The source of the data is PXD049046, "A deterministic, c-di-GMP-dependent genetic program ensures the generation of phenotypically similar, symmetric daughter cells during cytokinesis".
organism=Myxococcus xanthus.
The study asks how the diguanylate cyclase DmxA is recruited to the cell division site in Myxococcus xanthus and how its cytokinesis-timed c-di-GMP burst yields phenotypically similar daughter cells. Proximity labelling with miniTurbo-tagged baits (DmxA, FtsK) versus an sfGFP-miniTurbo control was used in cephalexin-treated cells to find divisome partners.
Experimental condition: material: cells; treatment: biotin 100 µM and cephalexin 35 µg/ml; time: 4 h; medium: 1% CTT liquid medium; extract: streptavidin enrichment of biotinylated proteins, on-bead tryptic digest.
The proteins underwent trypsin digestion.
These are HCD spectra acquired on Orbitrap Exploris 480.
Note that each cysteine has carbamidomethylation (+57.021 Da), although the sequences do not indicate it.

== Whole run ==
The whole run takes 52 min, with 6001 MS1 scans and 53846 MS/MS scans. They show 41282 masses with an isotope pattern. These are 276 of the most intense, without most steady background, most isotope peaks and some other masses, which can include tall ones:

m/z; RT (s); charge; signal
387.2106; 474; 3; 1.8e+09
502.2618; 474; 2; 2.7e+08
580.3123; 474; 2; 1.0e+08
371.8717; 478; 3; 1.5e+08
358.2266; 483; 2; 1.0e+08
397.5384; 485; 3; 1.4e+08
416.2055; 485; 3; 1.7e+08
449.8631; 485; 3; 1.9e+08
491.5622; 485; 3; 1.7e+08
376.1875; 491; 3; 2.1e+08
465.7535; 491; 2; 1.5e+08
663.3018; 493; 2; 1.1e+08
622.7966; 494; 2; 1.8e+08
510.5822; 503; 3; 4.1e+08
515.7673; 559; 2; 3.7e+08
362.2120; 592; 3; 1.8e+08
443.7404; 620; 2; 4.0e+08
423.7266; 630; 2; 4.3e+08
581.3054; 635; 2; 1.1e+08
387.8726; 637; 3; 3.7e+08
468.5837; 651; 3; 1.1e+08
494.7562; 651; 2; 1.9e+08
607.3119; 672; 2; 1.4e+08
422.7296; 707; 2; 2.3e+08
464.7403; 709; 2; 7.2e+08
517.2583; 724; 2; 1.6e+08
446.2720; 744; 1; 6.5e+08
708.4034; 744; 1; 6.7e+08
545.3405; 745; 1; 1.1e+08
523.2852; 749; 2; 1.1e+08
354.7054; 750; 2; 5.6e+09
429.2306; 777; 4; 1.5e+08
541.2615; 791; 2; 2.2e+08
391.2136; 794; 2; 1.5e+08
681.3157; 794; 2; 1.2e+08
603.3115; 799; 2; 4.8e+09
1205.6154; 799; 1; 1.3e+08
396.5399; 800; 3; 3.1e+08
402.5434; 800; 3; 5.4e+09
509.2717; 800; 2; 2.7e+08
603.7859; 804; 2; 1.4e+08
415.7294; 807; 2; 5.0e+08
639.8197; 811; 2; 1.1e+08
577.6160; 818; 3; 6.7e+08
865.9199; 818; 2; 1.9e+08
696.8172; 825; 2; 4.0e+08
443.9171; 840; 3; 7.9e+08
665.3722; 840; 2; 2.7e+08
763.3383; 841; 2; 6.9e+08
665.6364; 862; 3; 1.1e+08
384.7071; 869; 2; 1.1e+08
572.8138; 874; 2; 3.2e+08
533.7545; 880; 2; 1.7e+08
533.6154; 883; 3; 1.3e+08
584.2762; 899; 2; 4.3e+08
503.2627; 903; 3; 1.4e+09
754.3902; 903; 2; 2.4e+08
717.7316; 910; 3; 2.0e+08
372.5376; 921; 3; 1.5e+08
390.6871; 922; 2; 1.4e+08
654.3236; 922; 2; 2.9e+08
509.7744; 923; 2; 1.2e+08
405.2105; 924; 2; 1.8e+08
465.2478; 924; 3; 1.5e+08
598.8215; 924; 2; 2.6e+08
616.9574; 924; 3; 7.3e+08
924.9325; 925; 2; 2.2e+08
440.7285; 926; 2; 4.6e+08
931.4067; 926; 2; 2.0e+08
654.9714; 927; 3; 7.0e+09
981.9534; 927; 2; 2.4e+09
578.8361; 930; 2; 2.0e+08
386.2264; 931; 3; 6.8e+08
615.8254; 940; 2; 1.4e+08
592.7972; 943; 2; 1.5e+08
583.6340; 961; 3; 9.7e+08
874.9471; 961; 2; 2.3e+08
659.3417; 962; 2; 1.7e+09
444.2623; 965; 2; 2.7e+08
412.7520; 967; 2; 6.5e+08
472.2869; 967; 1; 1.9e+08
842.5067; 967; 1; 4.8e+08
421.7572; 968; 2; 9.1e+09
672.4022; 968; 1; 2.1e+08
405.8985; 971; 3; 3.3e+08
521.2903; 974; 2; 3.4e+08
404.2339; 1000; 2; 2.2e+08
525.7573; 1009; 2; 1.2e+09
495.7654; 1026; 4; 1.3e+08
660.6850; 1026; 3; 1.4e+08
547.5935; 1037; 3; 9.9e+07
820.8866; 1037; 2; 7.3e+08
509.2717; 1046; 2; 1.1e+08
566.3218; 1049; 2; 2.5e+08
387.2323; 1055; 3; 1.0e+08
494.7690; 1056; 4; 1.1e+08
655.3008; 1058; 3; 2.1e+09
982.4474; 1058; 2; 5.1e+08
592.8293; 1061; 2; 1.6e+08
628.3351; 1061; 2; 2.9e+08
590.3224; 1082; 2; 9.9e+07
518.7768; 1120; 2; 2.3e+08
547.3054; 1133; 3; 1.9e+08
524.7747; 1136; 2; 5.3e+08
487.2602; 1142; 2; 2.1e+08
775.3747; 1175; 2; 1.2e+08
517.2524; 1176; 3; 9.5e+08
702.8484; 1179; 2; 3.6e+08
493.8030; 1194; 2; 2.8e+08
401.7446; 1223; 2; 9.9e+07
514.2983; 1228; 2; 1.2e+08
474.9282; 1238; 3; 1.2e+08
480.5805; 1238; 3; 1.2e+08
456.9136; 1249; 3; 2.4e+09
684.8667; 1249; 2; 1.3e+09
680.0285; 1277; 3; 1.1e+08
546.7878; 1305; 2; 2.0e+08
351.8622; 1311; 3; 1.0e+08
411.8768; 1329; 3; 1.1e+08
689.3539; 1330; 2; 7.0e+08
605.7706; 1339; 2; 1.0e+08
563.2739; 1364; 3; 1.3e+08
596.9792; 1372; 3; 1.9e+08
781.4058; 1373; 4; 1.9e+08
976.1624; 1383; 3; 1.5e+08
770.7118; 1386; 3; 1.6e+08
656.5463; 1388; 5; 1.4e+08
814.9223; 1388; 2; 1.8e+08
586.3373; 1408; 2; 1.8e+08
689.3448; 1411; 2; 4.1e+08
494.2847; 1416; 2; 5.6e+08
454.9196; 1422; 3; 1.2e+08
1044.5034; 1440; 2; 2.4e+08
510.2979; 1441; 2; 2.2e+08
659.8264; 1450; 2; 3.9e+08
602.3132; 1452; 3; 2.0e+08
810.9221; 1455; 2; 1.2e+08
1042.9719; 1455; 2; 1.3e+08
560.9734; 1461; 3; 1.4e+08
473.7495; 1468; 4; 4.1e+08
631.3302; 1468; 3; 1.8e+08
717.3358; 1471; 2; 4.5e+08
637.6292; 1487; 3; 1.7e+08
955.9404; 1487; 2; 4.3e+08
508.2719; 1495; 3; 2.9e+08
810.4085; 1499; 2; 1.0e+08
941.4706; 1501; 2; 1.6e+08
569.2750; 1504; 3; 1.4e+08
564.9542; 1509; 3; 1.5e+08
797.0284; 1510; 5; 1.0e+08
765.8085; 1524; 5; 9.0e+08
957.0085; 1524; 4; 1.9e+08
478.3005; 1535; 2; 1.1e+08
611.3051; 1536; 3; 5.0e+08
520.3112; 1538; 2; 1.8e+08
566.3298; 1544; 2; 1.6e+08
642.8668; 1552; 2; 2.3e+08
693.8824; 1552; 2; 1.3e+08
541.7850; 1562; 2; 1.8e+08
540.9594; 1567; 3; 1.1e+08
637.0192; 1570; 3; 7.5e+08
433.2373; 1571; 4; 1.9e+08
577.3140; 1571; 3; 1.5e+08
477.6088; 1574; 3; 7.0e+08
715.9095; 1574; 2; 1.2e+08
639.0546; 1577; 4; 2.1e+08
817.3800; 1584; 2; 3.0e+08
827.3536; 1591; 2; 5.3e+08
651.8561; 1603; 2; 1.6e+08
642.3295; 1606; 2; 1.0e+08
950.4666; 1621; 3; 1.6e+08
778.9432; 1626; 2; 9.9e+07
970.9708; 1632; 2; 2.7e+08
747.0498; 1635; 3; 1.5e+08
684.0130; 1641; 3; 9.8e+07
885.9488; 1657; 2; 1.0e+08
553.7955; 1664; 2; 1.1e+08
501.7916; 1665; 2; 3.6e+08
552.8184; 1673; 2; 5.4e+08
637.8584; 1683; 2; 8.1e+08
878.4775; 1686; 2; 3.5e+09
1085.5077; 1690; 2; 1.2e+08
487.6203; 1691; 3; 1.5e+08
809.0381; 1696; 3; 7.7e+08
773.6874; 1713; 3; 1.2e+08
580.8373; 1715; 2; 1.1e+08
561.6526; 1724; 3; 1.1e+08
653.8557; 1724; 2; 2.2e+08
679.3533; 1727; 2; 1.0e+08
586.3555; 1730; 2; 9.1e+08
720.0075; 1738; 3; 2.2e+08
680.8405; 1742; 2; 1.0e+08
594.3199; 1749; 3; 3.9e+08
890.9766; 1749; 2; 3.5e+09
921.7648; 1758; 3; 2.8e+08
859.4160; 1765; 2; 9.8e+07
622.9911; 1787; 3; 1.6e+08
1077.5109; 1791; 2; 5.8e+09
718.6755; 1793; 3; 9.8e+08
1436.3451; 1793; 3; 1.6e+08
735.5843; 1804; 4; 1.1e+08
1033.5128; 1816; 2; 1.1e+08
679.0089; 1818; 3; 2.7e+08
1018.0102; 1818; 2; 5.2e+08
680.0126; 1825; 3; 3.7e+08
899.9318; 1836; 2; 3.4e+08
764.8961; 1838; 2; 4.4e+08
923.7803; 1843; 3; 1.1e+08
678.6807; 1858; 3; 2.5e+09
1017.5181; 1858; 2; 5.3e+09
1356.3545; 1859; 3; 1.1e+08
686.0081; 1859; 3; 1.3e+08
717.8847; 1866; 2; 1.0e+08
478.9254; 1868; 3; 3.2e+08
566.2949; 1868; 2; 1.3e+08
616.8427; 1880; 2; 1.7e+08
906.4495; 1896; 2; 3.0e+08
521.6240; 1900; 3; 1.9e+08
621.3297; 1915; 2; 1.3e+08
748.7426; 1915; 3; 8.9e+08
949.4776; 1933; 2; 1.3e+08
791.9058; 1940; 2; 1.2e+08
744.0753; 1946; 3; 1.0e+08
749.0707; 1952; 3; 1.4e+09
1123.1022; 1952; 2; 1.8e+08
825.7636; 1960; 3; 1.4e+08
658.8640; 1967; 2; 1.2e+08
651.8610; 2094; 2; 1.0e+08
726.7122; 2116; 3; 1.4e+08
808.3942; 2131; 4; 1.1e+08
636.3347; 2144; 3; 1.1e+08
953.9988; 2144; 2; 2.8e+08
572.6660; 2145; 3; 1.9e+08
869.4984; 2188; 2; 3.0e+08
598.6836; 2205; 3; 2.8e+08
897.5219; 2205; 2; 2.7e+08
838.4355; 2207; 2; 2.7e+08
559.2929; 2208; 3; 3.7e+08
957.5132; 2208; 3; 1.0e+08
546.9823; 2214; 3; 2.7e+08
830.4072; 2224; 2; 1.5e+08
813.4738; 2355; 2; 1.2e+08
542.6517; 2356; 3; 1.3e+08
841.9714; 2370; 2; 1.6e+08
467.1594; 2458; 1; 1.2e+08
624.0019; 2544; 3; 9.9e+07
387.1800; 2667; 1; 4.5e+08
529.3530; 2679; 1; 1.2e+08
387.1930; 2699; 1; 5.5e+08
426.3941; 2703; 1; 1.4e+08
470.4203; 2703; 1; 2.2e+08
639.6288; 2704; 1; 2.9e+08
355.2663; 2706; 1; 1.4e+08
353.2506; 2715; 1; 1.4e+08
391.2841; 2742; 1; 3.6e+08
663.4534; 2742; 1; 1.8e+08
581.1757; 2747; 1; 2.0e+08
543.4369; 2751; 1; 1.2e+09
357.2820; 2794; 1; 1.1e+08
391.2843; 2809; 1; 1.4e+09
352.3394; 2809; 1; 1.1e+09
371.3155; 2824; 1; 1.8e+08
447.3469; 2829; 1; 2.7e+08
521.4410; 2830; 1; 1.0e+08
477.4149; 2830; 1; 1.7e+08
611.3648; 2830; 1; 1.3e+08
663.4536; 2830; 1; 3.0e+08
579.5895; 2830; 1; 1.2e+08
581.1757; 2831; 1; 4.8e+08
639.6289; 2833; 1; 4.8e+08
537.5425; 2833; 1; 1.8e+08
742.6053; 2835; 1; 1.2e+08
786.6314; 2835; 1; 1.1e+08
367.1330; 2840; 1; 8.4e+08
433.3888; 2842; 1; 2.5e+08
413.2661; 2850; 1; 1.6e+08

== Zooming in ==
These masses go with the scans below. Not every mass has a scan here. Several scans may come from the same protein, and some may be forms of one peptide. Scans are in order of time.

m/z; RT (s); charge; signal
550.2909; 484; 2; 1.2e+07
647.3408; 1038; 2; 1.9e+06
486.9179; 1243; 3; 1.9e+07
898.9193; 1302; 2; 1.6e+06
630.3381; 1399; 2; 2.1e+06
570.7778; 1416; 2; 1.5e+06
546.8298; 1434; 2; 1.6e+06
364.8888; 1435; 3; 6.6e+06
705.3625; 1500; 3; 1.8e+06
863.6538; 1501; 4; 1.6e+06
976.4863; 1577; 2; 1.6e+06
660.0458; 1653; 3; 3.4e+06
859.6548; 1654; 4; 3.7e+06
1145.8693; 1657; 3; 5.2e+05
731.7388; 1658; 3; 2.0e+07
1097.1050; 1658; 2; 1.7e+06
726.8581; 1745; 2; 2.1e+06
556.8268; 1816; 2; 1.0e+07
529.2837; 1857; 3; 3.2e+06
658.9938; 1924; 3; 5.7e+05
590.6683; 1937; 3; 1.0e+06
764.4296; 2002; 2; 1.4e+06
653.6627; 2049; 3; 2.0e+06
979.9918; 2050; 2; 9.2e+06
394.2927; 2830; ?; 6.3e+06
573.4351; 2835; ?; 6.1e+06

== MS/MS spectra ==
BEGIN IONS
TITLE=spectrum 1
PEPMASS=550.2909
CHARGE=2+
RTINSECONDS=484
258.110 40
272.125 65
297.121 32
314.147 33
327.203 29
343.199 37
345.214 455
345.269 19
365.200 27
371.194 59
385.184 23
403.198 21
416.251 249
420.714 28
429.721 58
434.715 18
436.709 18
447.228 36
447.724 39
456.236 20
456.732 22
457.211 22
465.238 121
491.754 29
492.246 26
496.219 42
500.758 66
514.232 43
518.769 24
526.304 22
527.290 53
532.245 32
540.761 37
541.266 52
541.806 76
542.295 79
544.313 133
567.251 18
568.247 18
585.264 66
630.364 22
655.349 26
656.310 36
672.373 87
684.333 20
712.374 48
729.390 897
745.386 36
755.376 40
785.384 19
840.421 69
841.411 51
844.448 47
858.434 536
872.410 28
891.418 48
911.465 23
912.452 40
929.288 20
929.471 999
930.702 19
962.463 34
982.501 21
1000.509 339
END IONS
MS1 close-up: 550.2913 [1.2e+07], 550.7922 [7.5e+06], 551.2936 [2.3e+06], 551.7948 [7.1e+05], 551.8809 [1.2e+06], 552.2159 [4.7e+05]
Best hit: VAAEGQQAPTK
Conf.: firm
Close rivals: none close
Identified fragments: 345.214 = y3, 416.251 = y4, 544.313 = y5, 672.373 = y6, 729.390 = y7, 365.200 = y7++, 858.434 = y8, 429.721 = y8++, 929.471 = y9, 465.238 = y9++, 1000.509 = y10, 500.758 = y10++, 371.194 = b4, 684.333 = b7, 755.376 = b8, 327.203 = y3-H2O, 526.304 = y5-H2O, 655.349 = y6-NH3, 840.421 = y8-H2O, 841.411 = y8-NH3, 420.714 = y8-H2O++, 911.465 = y9-H2O, 912.452 = y9-NH3, 456.236 = y9-H2O++, 982.501 = y10-H2O, 491.754 = y10-H2O++, 492.246 = y10-NH3++, 343.199 = a4, 258.110 = int AEG, 272.125 = int AAE, 314.147 = int GQQ, 385.184 = int GQQA

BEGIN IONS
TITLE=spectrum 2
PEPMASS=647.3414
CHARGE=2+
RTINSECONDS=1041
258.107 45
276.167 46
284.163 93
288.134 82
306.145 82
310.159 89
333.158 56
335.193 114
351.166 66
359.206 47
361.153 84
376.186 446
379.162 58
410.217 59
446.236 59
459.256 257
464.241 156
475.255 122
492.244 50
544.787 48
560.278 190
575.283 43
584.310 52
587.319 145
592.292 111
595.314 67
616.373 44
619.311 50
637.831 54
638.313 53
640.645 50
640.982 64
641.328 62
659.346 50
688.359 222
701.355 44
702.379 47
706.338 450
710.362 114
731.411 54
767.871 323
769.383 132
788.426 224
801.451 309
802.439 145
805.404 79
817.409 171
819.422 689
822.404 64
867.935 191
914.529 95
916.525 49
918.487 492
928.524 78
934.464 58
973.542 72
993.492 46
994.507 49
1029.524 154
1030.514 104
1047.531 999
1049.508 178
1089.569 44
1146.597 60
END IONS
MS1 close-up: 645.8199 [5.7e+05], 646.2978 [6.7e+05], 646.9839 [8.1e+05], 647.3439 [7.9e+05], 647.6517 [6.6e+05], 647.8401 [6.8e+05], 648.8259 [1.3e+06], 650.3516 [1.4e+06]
Best hit: FVEVLNQETSK
Conf.: good
Close rivals: none close
Identified fragments: 335.193 = y3, 464.241 = y4, 592.292 = y5, 706.338 = y6, 819.422 = y7, 410.217 = y7++, 918.487 = y8, 1047.531 = y9, 1146.597 = y10, 376.186 = b3, 475.255 = b4, 702.379 = b6, 288.134 = y5-NH3++, 1029.524 = y9-H2O, 1030.514 = y9-NH3, 258.107 = int QE

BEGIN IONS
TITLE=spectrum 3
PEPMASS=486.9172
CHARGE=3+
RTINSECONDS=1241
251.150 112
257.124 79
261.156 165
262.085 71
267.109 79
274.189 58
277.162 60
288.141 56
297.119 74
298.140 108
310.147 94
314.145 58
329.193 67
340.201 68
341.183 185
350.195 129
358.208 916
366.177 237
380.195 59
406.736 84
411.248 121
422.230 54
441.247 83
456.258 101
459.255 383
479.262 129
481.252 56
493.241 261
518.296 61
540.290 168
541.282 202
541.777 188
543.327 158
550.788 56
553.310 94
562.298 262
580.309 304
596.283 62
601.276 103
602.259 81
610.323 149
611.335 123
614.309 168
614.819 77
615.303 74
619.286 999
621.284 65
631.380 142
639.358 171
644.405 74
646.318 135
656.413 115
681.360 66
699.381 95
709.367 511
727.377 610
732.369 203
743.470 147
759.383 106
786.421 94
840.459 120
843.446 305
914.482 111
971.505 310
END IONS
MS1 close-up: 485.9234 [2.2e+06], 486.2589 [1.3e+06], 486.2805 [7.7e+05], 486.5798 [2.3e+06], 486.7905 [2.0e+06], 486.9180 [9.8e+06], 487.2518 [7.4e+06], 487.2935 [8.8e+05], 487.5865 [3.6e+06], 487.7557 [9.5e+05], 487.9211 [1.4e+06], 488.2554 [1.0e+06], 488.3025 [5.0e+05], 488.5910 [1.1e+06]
Best hit: VEHLTFICTPNK
Conf.: firm
Close rivals: none close
Identified fragments: 261.156 = y2, 358.208 = y3, 459.255 = y4, 619.286 = y5, 310.147 = y5++, 732.369 = y6, 366.177 = b3, 479.262 = b4, 580.309 = b5, 727.377 = b6, 840.459 = b7, 341.183 = y3-NH3, 441.247 = y4-H2O, 601.276 = y5-H2O, 602.259 = y5-NH3, 562.298 = b5-H2O, 709.367 = b6-H2O, 699.381 = a6, 251.150 = int HL, 262.085 = int CT, 267.109 = int EH, 380.195 = int EHL

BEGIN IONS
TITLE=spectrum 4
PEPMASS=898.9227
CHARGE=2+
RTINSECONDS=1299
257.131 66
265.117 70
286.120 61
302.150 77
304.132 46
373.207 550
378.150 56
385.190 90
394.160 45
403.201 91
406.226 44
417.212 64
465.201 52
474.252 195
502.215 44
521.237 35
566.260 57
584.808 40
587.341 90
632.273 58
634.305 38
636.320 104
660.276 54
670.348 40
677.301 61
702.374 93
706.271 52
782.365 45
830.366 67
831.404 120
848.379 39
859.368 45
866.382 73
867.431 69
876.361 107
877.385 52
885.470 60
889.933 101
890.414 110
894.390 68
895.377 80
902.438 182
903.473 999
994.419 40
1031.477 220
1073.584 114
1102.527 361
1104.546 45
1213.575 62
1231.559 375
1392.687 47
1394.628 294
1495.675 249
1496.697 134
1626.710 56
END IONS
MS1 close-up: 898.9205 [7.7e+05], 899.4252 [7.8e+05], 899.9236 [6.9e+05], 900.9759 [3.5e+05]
Best hit: VAMTYEAEAEDLTPEK
Conf.: good
Close rivals: none close
Identified fragments: 373.207 = y3, 474.252 = y4, 587.341 = y5, 702.374 = y6, 831.404 = y7, 902.438 = y8, 1031.477 = y9, 1102.527 = y10, 1231.559 = y11, 1394.628 = y12, 1495.675 = y13, 1626.710 = y14, 302.150 = b3, 403.201 = b4, 566.260 = b5, 895.377 = b8, 1213.575 = y11-H2O, 385.190 = b4-H2O, 677.301 = b6-H2O, 877.385 = b8-H2O, 890.414 = precursor-NH3++, 265.117 = int TY, 286.120 = int AMT-H2O, 304.132 = int AMT, 394.160 = int TYE

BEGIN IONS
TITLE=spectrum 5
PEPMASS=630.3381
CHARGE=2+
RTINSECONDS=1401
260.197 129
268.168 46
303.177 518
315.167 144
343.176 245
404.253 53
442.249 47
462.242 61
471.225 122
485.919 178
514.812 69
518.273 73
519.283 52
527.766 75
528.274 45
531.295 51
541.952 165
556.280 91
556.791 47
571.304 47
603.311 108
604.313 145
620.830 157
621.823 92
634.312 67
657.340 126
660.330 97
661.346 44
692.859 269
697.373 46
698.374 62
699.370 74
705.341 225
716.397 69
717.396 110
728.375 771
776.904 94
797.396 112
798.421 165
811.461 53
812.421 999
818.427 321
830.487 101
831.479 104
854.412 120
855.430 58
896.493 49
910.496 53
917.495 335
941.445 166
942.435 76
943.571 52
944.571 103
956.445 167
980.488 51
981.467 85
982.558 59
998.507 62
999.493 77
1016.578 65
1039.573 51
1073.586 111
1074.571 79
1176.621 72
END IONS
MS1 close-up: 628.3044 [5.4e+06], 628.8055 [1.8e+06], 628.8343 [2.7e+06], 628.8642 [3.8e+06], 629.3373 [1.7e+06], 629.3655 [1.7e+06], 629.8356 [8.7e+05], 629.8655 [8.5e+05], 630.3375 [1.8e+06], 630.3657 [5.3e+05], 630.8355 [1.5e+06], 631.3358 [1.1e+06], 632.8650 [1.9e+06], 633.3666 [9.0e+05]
Best hit: WGVVIADDSVAK
Conf.: firm
Close rivals: none close
Identified fragments: 404.253 = y4, 519.283 = y5, 634.312 = y6, 705.341 = y7, 818.427 = y8, 917.495 = y9, 1016.578 = y10, 1073.586 = y11, 343.176 = b3, 442.249 = b4, 621.823 = precursor-NH3++

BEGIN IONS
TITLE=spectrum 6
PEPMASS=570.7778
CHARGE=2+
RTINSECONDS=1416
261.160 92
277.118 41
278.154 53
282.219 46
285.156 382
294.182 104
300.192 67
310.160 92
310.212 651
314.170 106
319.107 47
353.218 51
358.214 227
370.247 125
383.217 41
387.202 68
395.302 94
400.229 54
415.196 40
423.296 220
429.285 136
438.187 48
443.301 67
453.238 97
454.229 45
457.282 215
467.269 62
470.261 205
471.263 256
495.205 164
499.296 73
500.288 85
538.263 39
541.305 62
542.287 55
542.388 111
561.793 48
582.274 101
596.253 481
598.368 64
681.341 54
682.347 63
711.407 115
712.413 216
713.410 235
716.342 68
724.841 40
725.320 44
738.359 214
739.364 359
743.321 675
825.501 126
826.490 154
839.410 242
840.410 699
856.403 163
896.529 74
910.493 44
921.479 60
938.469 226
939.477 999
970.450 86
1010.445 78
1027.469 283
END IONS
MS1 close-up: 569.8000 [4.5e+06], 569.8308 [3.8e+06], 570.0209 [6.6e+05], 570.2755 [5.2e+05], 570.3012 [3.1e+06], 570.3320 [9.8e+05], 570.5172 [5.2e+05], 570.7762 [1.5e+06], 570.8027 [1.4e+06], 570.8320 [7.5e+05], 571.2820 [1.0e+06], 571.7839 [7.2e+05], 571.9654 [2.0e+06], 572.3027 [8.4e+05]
Best hit: LGNLFTGCMK
Conf.: firm
Close rivals: none close
Identified fragments: 278.154 = y2, 438.187 = y3, 495.205 = y4, 596.253 = y5, 743.321 = y6, 856.403 = y7, 970.450 = y8, 1027.469 = y9, 285.156 = b3, 1010.445 = y9-NH3, 319.107 = int TGC
Probably mixed in: TVVTGVEMFR, charge 2, m/z 569.80; its peaks: 300.192 = b3, 582.274 = y4, 681.341 = y5, 738.359 = y6, 839.410 = y7

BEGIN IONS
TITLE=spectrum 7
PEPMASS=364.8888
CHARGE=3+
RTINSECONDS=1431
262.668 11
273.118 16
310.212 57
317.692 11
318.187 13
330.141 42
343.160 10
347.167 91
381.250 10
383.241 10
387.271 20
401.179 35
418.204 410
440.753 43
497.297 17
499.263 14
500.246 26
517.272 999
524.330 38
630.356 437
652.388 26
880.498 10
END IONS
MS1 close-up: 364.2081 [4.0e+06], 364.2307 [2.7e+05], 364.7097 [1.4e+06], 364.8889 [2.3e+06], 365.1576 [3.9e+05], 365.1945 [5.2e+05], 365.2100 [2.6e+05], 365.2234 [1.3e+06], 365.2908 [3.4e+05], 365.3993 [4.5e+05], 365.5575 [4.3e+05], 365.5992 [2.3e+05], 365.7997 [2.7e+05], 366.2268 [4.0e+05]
Best hit: VIDLQHLVR
Conf.: good
Close rivals: none close
Identified fragments: 387.271 = y3, 524.330 = y4, 262.668 = y4++, 652.388 = y5, 383.241 = y6++, 880.498 = y7, 440.753 = y7++, 497.297 = y8++, 318.187 = y5-NH3++

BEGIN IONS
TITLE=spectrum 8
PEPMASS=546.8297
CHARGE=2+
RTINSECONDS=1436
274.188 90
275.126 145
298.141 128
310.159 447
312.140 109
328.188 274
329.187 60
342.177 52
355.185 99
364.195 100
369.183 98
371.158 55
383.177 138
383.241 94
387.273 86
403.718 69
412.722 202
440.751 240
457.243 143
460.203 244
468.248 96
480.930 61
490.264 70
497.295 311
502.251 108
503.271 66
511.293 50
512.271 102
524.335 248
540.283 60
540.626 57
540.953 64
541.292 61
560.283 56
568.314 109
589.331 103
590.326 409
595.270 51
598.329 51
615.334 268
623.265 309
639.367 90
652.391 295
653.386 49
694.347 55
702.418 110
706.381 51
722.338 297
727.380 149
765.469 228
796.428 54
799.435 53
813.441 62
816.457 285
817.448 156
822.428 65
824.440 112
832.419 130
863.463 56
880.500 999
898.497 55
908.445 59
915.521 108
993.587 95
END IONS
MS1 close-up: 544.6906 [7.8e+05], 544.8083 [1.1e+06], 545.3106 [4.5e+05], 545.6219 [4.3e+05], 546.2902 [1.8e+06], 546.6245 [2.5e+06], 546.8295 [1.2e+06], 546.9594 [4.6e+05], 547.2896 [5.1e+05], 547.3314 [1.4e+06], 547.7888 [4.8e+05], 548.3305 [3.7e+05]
The same neutral mass as scan 7, at another charge and at about the same time. Shared peaks include scan 7's y3, y4, y5, y6++, y7, y7++ and y8++.
Best hit: VIDLQHLVR
Conf.: firm
Close rivals: none close
Identified fragments: 274.188 = y2, 387.273 = y3, 524.335 = y4, 652.391 = y5, 765.469 = y6, 383.241 = y6++, 880.500 = y7, 440.751 = y7++, 993.587 = y8, 497.295 = y8++, 328.188 = b3, 706.381 = b6, 863.463 = y7-NH3

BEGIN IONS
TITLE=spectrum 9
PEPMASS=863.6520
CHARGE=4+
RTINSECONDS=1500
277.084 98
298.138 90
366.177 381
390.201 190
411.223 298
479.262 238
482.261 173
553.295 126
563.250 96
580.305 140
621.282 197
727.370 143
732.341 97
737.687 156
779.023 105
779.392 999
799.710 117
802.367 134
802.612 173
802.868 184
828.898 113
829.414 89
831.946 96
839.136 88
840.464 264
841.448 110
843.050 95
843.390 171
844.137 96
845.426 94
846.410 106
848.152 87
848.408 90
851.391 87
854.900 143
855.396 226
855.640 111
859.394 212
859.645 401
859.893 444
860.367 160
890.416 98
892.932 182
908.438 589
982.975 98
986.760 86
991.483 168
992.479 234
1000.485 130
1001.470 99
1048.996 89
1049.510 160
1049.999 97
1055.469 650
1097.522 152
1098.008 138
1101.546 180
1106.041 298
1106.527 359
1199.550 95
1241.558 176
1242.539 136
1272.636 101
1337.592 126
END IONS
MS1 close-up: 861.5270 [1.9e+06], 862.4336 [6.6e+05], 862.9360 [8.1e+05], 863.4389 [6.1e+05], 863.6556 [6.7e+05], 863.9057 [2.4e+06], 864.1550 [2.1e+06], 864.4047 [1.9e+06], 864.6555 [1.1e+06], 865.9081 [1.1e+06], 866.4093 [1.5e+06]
Compared with scan 3, the neutral mass is about 1992.85 Da heavier. The peaks in common include that scan's b3, b4, b5, b6 and b7.
Best hit: VEHLTFICTPNKTDAGPTNNWM(ox)EPEAAYTK
Conf.: firm
Close rivals: none close
Identified fragments: 411.223 = y3, 482.261 = y4, 553.295 = y5, 779.392 = y7, 390.201 = y7++, 908.438 = y8, 1055.469 = y9, 1241.558 = y10, 621.282 = y10++, 366.177 = b3, 479.262 = b4, 580.305 = b5, 727.370 = b6, 840.464 = b7, 1000.485 = b8, 1101.546 = b9, 828.898 = b14++, 892.932 = b16++, 1048.996 = b19++, 1106.041 = b20++, 737.687 = b20+++, 799.710 = b21+++, 890.416 = y8-H2O, 1337.592 = y11-H2O, 982.975 = b18-H2O++, 1097.522 = b20-NH3++, 859.394 = precursor-NH3++++, 277.084 = int M(ox)E, 298.138 = int PEA, 859.645 = precursor-NH3++++ 13C, 859.893 = precursor-NH3++++ 13C2

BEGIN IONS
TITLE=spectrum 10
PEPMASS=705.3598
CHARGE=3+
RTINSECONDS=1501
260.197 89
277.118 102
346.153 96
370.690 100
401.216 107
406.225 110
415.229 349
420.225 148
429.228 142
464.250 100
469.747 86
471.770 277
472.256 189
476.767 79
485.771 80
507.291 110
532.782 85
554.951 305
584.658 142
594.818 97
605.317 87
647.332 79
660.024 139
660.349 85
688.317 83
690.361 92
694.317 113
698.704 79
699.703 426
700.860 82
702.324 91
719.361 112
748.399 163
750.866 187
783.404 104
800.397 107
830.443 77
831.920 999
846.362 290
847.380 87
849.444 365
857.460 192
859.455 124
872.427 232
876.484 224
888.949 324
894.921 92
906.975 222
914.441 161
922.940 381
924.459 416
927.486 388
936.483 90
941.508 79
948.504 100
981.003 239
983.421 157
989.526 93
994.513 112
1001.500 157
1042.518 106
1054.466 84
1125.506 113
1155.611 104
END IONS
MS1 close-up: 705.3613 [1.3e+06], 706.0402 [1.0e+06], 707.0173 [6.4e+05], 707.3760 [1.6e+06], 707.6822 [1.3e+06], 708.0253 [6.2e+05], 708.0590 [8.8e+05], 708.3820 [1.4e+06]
Best hit: LGVTGSVLYVAAHPDDENTR
Conf.: good
Close rivals: none close
Identified fragments: 846.362 = y7, 983.421 = y8, 1054.466 = y9, 1125.506 = y10, 694.317 = y12++, 750.866 = y13++, 800.397 = y14++, 872.427 = y16++, 922.940 = y17++, 914.441 = y17-NH3++

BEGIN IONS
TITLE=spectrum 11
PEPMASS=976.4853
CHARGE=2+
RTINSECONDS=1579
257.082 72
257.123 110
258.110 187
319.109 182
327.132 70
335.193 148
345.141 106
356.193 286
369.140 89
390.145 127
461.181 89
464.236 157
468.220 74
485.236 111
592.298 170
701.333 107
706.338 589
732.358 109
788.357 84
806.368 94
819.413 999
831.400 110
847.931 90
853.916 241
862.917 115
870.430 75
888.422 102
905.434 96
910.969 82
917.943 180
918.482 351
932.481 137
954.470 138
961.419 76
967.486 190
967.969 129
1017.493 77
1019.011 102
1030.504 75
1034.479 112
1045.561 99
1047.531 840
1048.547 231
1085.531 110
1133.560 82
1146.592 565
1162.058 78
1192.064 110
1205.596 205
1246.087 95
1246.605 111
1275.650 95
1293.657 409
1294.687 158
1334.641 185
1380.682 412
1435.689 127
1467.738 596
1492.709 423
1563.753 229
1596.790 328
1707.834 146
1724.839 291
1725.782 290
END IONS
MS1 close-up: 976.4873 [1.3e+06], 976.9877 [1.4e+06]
Compared with scan 2, the neutral mass is about 658.29 Da heavier. Recurring here: scan 2's y3, y4, y5, y6, y7, y8, y9 and y10. Moved by the same mass: scan 2's b3 to 1034.479 (b9 here), b4 to 1133.560 (b10 here).
Best hit: VQQESSFVEVLNQETSK
Conf.: firm
Close rivals: none close
Identified fragments: 335.193 = y3, 464.236 = y4, 592.298 = y5, 706.338 = y6, 819.413 = y7, 918.482 = y8, 1047.531 = y9, 1146.592 = y10, 1293.657 = y11, 1380.682 = y12, 1467.738 = y13, 1596.790 = y14, 1724.839 = y15, 862.917 = y15++, 356.193 = b3, 485.236 = b4, 806.368 = b7, 905.434 = b8, 1034.479 = b9, 1133.560 = b10, 1030.504 = y9-NH3, 1275.650 = y11-H2O, 1707.834 = y15-NH3, 853.916 = y15-H2O++, 917.943 = y16-H2O++, 788.357 = b7-H2O, 888.422 = b8-NH3, 967.486 = precursor-H2O++, 967.969 = precursor-NH3++, 257.123 = int QQ, 258.110 = int QE, 327.132 = int QES-H2O, 345.141 = int QES

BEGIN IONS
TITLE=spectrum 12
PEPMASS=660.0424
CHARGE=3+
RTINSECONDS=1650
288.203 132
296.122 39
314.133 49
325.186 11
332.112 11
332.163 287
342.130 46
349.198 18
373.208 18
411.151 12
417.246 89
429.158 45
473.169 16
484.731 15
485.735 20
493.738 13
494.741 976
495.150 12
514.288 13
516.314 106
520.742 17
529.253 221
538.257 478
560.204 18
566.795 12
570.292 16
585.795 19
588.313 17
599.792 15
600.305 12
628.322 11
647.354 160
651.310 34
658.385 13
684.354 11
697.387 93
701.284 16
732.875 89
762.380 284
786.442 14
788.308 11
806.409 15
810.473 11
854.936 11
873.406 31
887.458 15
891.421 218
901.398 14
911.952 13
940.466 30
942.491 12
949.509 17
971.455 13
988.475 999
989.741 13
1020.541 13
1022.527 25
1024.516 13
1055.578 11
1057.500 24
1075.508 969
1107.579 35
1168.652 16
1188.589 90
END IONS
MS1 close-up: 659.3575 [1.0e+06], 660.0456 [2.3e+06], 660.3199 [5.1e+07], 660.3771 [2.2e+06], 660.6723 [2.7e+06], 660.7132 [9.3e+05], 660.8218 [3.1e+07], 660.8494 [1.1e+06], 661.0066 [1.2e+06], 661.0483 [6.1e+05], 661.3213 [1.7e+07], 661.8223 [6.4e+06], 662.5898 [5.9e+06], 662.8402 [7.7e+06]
Best hit: LTDQAVKEGILIPLNPEK
Conf.: good
Close rivals: none close
Identified fragments: 373.208 = y3, 697.387 = y6, 349.198 = y6++, 810.473 = y7, 529.253 = b5, 628.322 = b6, 942.491 = b9, 1055.578 = b10, 1168.652 = b11
Probably mixed in: MLSPEDMVELR, charge 2, m/z 660.32; its peaks: 288.203 = y2, 332.163 = b3, 417.246 = y3, 516.314 = y4, 647.354 = y5, 762.380 = y6, 891.421 = y7, 988.475 = y8, 1075.508 = y9, 1188.589 = y10

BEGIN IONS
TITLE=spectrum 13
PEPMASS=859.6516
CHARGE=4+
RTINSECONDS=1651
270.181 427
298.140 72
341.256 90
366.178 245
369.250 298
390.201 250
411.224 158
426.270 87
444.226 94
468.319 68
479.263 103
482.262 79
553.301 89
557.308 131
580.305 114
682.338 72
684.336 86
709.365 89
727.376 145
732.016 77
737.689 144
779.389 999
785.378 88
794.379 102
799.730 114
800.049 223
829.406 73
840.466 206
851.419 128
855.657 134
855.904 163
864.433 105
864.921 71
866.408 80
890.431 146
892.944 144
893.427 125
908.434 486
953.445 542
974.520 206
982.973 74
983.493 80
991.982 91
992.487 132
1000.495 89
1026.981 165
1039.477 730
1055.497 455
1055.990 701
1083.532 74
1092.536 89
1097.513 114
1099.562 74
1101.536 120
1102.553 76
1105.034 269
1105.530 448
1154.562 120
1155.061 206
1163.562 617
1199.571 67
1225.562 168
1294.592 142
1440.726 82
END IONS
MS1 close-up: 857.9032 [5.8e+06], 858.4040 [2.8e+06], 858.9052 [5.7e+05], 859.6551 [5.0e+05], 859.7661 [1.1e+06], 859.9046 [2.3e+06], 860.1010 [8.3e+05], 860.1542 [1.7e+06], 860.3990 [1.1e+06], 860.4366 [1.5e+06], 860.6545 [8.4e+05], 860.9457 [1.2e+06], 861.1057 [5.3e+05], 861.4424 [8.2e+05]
Compared with scan 9, this peptide measures about 16.00 Da lighter. Recurring here: scan 9's b16++, b20+++, y3, y4, y5, y7, y7++ and y8. Shifted by that mass: that scan's y9 to 1039.477, y10 to 1225.562.
Best hit: VEHLTFICTPNKTDAGPTNNWMEPEAAYTK
Conf.: firm
Close rivals: none close
Identified fragments: 411.224 = y3, 482.262 = y4, 553.301 = y5, 682.338 = y6, 779.389 = y7, 390.201 = y7++, 908.434 = y8, 1039.477 = y9, 1225.562 = y10, 366.178 = b3, 479.263 = b4, 580.305 = b5, 727.376 = b6, 840.466 = b7, 1000.495 = b8, 1101.536 = b9, 1440.726 = b12, 864.433 = b15++, 892.944 = b16++, 991.982 = b18++, 737.689 = b20+++, 799.730 = b21+++, 890.431 = y8-H2O, 709.365 = b6-H2O, 1083.532 = b9-H2O, 855.904 = b15-NH3++, 982.973 = b18-H2O++, 1097.513 = b20-NH3++, 298.140 = int PEA, 992.487 = b18++ 13C
Probably mixed in: GLVVVGFPSNDFGGQEPGSSEEIKK, charge 3, m/z 859.77; its peaks: 270.181 = b3, 369.250 = b4, 468.319 = b5, 974.520 = y9

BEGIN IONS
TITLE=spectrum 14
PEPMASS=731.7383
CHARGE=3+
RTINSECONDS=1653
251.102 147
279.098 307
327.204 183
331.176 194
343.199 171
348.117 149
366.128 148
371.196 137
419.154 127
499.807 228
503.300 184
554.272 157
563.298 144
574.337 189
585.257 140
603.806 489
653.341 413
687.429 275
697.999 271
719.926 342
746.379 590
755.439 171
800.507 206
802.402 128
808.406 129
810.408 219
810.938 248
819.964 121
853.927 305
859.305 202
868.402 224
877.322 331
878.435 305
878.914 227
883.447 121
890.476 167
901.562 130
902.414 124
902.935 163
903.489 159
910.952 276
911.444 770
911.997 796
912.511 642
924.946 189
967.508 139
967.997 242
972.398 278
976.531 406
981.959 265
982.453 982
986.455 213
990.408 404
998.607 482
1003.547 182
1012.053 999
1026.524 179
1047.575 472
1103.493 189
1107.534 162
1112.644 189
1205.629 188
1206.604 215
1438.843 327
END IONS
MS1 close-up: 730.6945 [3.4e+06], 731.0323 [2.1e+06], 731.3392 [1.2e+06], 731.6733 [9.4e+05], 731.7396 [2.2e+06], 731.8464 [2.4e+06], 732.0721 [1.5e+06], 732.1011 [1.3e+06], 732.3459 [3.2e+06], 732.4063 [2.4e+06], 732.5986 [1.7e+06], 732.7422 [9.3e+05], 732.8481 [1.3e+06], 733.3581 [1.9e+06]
Compared with scan 1, the neutral mass is about 1093.63 Da heavier. Shared peaks include scan 1's b4. Moved by the same mass, divided by the ion's charge: scan 1's y3 to 1438.843 (y13 here), y8++ to 976.531 (y18++ here), y9++ to 1012.053 (y19++ here), y10++ to 1047.575 (y20++ here).
Best hit: VAAEGQQAPTKNPTLLAWVAK
Conf.: firm
Close rivals: none close
Identified fragments: 503.300 = y4, 574.337 = y5, 687.429 = y6, 800.507 = y7, 901.562 = y8, 998.607 = y9, 499.807 = y9++, 1112.644 = y10, 1438.843 = y13, 719.926 = y13++, 755.439 = y14++, 976.531 = y18++, 1012.053 = y19++, 1047.575 = y20++, 371.196 = b4, 903.489 = y17-NH3++, 1003.547 = y19-NH3++, 343.199 = a4, 327.204 = int PTK

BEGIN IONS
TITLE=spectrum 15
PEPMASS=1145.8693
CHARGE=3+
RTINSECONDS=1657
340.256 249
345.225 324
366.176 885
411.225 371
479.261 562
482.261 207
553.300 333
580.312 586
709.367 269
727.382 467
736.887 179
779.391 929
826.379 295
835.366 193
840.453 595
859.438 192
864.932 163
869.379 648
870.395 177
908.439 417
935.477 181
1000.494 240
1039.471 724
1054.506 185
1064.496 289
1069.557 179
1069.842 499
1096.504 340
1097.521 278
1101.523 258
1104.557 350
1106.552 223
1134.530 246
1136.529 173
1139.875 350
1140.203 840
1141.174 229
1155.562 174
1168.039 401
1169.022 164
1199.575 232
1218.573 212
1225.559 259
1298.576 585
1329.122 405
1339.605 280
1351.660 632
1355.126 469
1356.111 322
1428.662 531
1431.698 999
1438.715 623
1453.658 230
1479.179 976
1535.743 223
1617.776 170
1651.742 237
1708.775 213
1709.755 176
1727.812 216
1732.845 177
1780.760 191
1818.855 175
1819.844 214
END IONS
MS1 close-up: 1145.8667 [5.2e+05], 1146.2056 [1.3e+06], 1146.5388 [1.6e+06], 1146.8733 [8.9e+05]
Same neutral mass as scan 13, at another charge and at about the same time. The peaks in common include scan 13's b9, y3, y4, y5, y7, y8, y9 and y10.
Best hit: VEHLTFICTPNKTDAGPTNNWMEPEAAYTK
Conf.: firm
Close rivals: none close
Identified fragments: 411.225 = y3, 482.261 = y4, 553.300 = y5, 779.391 = y7, 908.439 = y8, 1039.471 = y9, 1225.559 = y10, 1339.605 = y11, 1453.658 = y12, 1651.742 = y14, 826.379 = y14++, 1708.775 = y15, 1168.039 = y21++, 1218.573 = y22++, 1298.576 = y23++, 1355.126 = y24++, 1428.662 = y25++, 1479.179 = y26++, 1535.743 = y27++, 1069.842 = y28+++, 366.176 = b3, 479.261 = b4, 580.312 = b5, 727.382 = b6, 840.453 = b7, 1000.494 = b8, 1101.523 = b9, 1727.812 = b15, 1329.122 = b23++, 709.367 = b6-H2O, 1097.521 = b20-NH3++, 1139.875 = precursor-H2O+++, 1140.203 = precursor-NH3+++

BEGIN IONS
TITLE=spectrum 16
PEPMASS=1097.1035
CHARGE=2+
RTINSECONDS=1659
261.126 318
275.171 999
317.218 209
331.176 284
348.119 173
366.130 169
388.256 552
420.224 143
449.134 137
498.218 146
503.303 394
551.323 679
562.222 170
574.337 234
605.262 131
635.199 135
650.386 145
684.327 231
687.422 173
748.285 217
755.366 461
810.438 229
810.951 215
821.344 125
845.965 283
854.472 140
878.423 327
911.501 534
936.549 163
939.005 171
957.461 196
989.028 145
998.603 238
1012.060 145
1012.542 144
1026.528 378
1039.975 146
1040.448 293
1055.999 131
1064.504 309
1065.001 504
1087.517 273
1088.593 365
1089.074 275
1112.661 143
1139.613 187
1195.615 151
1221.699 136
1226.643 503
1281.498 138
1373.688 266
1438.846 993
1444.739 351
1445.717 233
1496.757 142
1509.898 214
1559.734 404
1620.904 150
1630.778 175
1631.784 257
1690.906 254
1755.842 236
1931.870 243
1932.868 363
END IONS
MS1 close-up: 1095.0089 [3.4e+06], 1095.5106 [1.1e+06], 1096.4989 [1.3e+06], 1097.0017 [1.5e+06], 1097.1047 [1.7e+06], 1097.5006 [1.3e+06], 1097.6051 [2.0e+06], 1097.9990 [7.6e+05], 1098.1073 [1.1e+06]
Same neutral mass as scan 14, in a different charge state and at about the same time. Recurring here: scan 14's y4, y5, y6, y9, y10, y13 and y19++.
Best hit: VAAEGQQAPTKNPTLLAWVAK
Conf.: good
Close rivals: none close
Identified fragments: 317.218 = y3, 503.303 = y4, 574.337 = y5, 687.422 = y6, 998.603 = y9, 1112.661 = y10, 1438.846 = y13, 1509.898 = y14, 1012.060 = y19++, 684.327 = b7, 755.366 = b8, 1195.615 = b12, 810.438 = b16++, 1690.906 = b17, 845.965 = b17++, 939.005 = b18++, 1620.904 = y15-NH3, 810.951 = y15-NH3++, 1088.593 = precursor-NH3++

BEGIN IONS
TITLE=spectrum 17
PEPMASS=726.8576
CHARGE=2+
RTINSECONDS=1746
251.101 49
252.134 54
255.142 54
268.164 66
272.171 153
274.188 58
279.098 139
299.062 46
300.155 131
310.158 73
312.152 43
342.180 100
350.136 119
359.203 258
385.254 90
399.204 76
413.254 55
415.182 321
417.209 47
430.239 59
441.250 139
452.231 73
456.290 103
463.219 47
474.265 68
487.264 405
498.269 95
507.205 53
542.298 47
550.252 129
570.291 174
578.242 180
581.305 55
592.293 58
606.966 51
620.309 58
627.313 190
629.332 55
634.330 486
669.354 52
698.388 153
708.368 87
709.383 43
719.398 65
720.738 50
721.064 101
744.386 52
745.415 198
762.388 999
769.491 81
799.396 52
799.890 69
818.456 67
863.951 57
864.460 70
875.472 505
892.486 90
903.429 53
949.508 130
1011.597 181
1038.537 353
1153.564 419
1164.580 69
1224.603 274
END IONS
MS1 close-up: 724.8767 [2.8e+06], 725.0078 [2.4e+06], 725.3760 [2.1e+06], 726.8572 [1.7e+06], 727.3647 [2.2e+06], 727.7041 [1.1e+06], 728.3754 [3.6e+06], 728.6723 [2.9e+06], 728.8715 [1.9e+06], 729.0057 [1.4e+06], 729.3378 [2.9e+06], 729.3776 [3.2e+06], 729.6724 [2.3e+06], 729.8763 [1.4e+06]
Best hit: DLADYIQFGASPR
Conf.: firm
Close rivals: none close
Identified fragments: 272.171 = y2, 359.203 = y3, 430.239 = y4, 487.264 = y5, 634.330 = y6, 762.388 = y7, 875.472 = y8, 1038.537 = y9, 1153.564 = y10, 1224.603 = y11, 300.155 = b3, 415.182 = b4, 578.242 = b5, 255.142 = y2-NH3, 342.180 = y3-NH3, 550.252 = a5, 251.101 = int DY-CO, 279.098 = int DY, 350.136 = int ADY, 463.219 = int LADY

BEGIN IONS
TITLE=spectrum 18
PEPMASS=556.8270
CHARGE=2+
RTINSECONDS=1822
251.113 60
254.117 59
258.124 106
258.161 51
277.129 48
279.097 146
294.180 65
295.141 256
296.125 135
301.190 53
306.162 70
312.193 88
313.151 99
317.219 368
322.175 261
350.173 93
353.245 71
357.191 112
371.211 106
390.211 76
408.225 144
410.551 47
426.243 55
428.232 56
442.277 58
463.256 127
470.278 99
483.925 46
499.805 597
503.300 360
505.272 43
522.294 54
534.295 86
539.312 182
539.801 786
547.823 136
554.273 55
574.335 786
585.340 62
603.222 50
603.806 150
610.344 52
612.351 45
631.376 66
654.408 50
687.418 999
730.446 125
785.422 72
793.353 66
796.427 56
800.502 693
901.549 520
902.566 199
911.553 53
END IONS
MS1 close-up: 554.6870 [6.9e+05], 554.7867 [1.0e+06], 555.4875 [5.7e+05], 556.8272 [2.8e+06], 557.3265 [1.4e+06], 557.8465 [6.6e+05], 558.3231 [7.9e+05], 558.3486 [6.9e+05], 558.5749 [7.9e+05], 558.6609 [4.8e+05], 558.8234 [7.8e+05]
Compared with scan 16, the neutral mass is about 1080.55 Da lighter. Shared peaks include scan 16's y3, y4, y5 and y6. Moved by the same mass: that scan's b17 to 610.344 (b6 here).
Best hit: NPTLLAWVAK
Conf.: firm
Close rivals: none close
Identified fragments: 317.219 = y3, 503.300 = y4, 574.335 = y5, 687.418 = y6, 800.502 = y7, 901.549 = y8, 499.805 = y9++, 313.151 = b3, 426.243 = b4, 539.312 = b5, 610.344 = b6, 796.427 = b7, 442.277 = y8-H2O++, 295.141 = b3-H2O, 296.125 = b3-NH3, 408.225 = b4-H2O, 522.294 = b5-NH3, 547.823 = precursor-H2O++, 258.124 = int AW, 294.180 = int PTL-H2O, 312.193 = int PTL, 357.191 = int AWV, 371.211 = int LAW, 428.232 = int AWVA, 470.278 = int LAWV

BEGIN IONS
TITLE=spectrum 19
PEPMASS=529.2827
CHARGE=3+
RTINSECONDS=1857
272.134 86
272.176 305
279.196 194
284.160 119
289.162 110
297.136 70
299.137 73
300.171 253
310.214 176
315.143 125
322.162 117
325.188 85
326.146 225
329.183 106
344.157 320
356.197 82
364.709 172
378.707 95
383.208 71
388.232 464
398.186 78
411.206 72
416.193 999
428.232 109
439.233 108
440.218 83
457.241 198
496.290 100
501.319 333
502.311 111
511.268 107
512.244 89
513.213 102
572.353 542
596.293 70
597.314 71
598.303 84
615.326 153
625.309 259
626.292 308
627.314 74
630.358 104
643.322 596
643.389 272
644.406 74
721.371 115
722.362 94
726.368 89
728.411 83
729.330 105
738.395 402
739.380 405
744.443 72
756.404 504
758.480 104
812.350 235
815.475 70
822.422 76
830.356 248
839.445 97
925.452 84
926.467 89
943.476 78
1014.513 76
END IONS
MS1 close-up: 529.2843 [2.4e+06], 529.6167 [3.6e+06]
Best hit: EFHSIDTLAALVNR
Conf.: firm
Close rivals: none close
Identified fragments: 289.162 = y2, 388.232 = y3, 501.319 = y4, 572.353 = y5, 643.389 = y6, 272.134 = y2-NH3, 925.452 = b8-H2O

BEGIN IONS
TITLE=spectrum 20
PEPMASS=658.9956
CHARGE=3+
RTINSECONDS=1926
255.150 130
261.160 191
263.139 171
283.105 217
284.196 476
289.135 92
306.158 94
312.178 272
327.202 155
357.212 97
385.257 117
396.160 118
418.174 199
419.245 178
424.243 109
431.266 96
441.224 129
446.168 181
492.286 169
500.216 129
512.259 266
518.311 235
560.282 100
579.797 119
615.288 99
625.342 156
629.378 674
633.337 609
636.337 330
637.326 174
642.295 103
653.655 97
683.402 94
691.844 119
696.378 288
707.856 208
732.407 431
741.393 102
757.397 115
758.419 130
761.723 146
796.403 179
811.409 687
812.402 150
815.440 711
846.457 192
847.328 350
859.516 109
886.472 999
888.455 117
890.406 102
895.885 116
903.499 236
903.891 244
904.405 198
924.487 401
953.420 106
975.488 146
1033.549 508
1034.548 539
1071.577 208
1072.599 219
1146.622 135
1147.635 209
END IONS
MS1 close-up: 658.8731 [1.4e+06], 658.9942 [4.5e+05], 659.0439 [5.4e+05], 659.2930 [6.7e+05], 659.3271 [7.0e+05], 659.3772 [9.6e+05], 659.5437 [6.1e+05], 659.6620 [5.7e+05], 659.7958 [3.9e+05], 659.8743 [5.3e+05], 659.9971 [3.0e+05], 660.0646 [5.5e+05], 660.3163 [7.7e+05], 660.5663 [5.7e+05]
Best hit: TMYVVPYAM(ox)GPIGSPFTK
Conf.: fair
Close rivals: TM(ox)YVVPYAMGPIGSPFTK, speculative
Too few site-determining ions to place the modification firmly.
Identified fragments under the best match: 492.286 = y4, 636.337 = y6, 903.499 = y9, 396.160 = b3, 886.472 = y9-NH3
Probably mixed in: AVLFAGEPFPIR, charge 2, m/z 658.87; its peaks: 284.196 = b3, 385.257 = y3, 431.266 = b4, 629.378 = y5, 758.419 = y6, 815.440 = y7, 1033.549 = y9

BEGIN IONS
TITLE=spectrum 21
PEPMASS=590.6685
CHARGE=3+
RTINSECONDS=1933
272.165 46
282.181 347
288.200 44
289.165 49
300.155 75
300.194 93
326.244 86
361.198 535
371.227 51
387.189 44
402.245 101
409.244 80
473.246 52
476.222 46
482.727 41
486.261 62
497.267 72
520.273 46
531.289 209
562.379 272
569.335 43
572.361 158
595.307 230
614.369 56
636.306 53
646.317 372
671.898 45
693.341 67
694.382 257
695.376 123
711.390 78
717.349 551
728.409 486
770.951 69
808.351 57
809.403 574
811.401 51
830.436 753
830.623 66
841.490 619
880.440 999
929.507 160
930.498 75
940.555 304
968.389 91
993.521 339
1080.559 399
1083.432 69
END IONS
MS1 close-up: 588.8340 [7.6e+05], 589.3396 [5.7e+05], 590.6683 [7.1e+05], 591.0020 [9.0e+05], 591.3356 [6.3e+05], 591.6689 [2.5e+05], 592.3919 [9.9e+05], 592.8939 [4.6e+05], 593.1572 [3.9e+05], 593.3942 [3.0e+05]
Best hit: KGPIFANIVLADEINR
Conf.: firm
Close rivals: none close
Identified fragments: 289.165 = y2, 402.245 = y3, 531.289 = y4, 646.317 = y5, 717.349 = y6, 830.436 = y7, 929.507 = y8, 272.165 = b5++, 614.369 = b6, 728.409 = b7, 841.490 = b8, 940.555 = b9, 711.390 = b7-NH3, 300.155 = int LAD, 326.244 = int IVL

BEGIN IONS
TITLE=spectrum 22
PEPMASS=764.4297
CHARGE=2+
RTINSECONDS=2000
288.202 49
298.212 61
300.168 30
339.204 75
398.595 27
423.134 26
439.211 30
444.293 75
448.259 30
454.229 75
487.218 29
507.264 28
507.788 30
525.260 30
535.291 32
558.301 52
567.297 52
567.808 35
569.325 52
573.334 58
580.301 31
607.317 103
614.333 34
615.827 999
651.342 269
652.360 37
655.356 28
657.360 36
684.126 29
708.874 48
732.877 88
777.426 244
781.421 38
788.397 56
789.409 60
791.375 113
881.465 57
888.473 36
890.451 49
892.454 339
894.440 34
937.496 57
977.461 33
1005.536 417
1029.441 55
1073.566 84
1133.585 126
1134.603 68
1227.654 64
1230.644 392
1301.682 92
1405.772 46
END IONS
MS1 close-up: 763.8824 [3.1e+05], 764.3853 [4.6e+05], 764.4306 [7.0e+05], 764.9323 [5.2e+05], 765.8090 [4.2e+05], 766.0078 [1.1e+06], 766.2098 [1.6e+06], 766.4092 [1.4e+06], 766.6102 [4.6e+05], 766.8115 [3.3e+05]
Best hit: LLAPQLDGFEGVLR
Conf.: firm
Close rivals: none close
Identified fragments: 288.202 = y2, 444.293 = y4, 573.334 = y5, 777.426 = y7, 892.454 = y8, 1005.536 = y9, 1133.585 = y10, 567.297 = y10++, 1230.644 = y11, 615.827 = y11++, 1301.682 = y12, 651.342 = y12++, 298.212 = b3, 607.317 = y11-NH3++, 339.204 = int PQL, 454.229 = int PQLD

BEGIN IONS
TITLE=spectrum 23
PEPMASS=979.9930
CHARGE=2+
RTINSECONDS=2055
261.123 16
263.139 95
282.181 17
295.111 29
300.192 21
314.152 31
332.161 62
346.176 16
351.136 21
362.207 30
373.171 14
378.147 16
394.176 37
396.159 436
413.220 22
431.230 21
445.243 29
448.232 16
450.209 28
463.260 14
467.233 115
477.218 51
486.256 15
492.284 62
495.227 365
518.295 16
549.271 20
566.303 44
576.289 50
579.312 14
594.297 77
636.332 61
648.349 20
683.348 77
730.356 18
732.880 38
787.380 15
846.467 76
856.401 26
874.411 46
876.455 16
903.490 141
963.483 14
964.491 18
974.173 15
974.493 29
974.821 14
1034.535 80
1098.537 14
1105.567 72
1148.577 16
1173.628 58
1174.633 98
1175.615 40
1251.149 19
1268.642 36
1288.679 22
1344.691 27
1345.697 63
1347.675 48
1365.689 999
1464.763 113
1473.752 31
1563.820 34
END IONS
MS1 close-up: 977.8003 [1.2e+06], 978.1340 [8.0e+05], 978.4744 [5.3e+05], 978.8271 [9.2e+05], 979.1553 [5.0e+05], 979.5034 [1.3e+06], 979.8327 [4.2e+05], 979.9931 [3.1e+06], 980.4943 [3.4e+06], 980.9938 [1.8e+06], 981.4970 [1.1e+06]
Best hit: TMYVVPYAMGPIGSPFTK
Conf.: firm
Close rivals: none close
Identified fragments: 492.284 = y4, 579.312 = y5, 636.332 = y6, 846.467 = y8, 903.490 = y9, 1034.535 = y10, 1105.567 = y11, 1268.642 = y12, 1365.689 = y13, 683.348 = y13++, 1464.763 = y14, 732.880 = y14++, 1563.820 = y15, 396.159 = b3, 495.227 = b4, 594.297 = b5, 1347.675 = y13-H2O, 378.147 = b3-H2O, 477.218 = b4-H2O, 576.289 = b5-H2O, 467.233 = a4, 566.303 = a5, 261.123 = int PY, 263.139 = int YV, 295.111 = int MY, 332.161 = int PYA, 346.176 = int PFT, 362.207 = int YVV, 431.230 = int VPYA

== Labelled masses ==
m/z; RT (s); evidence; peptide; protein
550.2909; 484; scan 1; VAAEGQQAPTK; pckG
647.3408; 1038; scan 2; FVEVLNQETSK; AAA family ATPase (A0A7Y4IRY4)
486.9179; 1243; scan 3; VEHLTFICTPNK; pckG
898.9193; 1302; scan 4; VAMTYEAEAEDLTPEK; AAA family ATPase (A0A7Y4IRY4)
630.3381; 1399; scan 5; WGVVIADDSVAK; Acyl carrier protein (Q1CYK7)
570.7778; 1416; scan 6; LGNLFTGCMK; pckG
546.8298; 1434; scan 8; VIDLQHLVR; AAA family ATPase (A0A7Y4IRY4)
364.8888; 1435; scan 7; VIDLQHLVR; AAA family ATPase (A0A7Y4IRY4)
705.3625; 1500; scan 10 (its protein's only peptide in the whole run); LGVTGSVLYVAAHPDDENTR; PIG-L family deacetylase (A0AAE6G5F7) (rests on one peptide)
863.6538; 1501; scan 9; VEHLTFICTPNKTDAGPTNNWM(ox)EPEAAYTK; pckG
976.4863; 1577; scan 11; VQQESSFVEVLNQETSK; AAA family ATPase (A0A7Y4IRY4)
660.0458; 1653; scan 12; LTDQAVKEGILIPLNPEK; pckG
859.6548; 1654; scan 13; VEHLTFICTPNKTDAGPTNNWMEPEAAYTK; pckG
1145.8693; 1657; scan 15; VEHLTFICTPNKTDAGPTNNWMEPEAAYTK; pckG
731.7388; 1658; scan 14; VAAEGQQAPTKNPTLLAWVAK; pckG
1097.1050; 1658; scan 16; VAAEGQQAPTKNPTLLAWVAK; pckG
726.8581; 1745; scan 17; DLADYIQFGASPR; AAA family ATPase (A0A7Y4IRY4)
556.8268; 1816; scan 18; NPTLLAWVAK; pckG
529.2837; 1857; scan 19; EFHSIDTLAALVNR; Acyl carrier protein (Q1CYK7)
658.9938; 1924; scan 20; TMYVVPYAM(ox)GPIGSPFTK (site uncertain); pckG
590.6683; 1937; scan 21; KGPIFANIVLADEINR; AAA family ATPase (A0A7Y4IRY4)
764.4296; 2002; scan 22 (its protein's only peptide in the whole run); LLAPQLDGFEGVLR; DUF2378 family protein (A0A7Y4IG64) (rests on one peptide)
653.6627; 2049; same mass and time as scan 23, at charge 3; TMYVVPYAMGPIGSPFTK; pckG
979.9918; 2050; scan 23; TMYVVPYAMGPIGSPFTK; pckG
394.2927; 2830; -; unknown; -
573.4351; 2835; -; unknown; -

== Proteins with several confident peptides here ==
- Scans 1, 3, 6, 9, 12, 13, 14, 15, 16, 18, 20 and 23: 8 peptides of Phosphoenolpyruvate carboxykinase [GTP] (pckG, Q1DCV2). These scans cover residues 6-26, 49-66, 83-122 and 125-142 of its 597 residues.
- Scans 2, 4, 7, 8, 11, 17 and 21: 6 peptides of AAA family ATPase (HNV28_35755, A0A7Y4IRY4). These scans cover residues 12-28, 106-121, 209-217, 252-264 and 302-317 of its 329 residues.
- Scans 5 and 19: 2 peptides of Acyl carrier protein (MXAN_6392, Q1CYK7). These scans cover residues 66-91 of its 103 residues.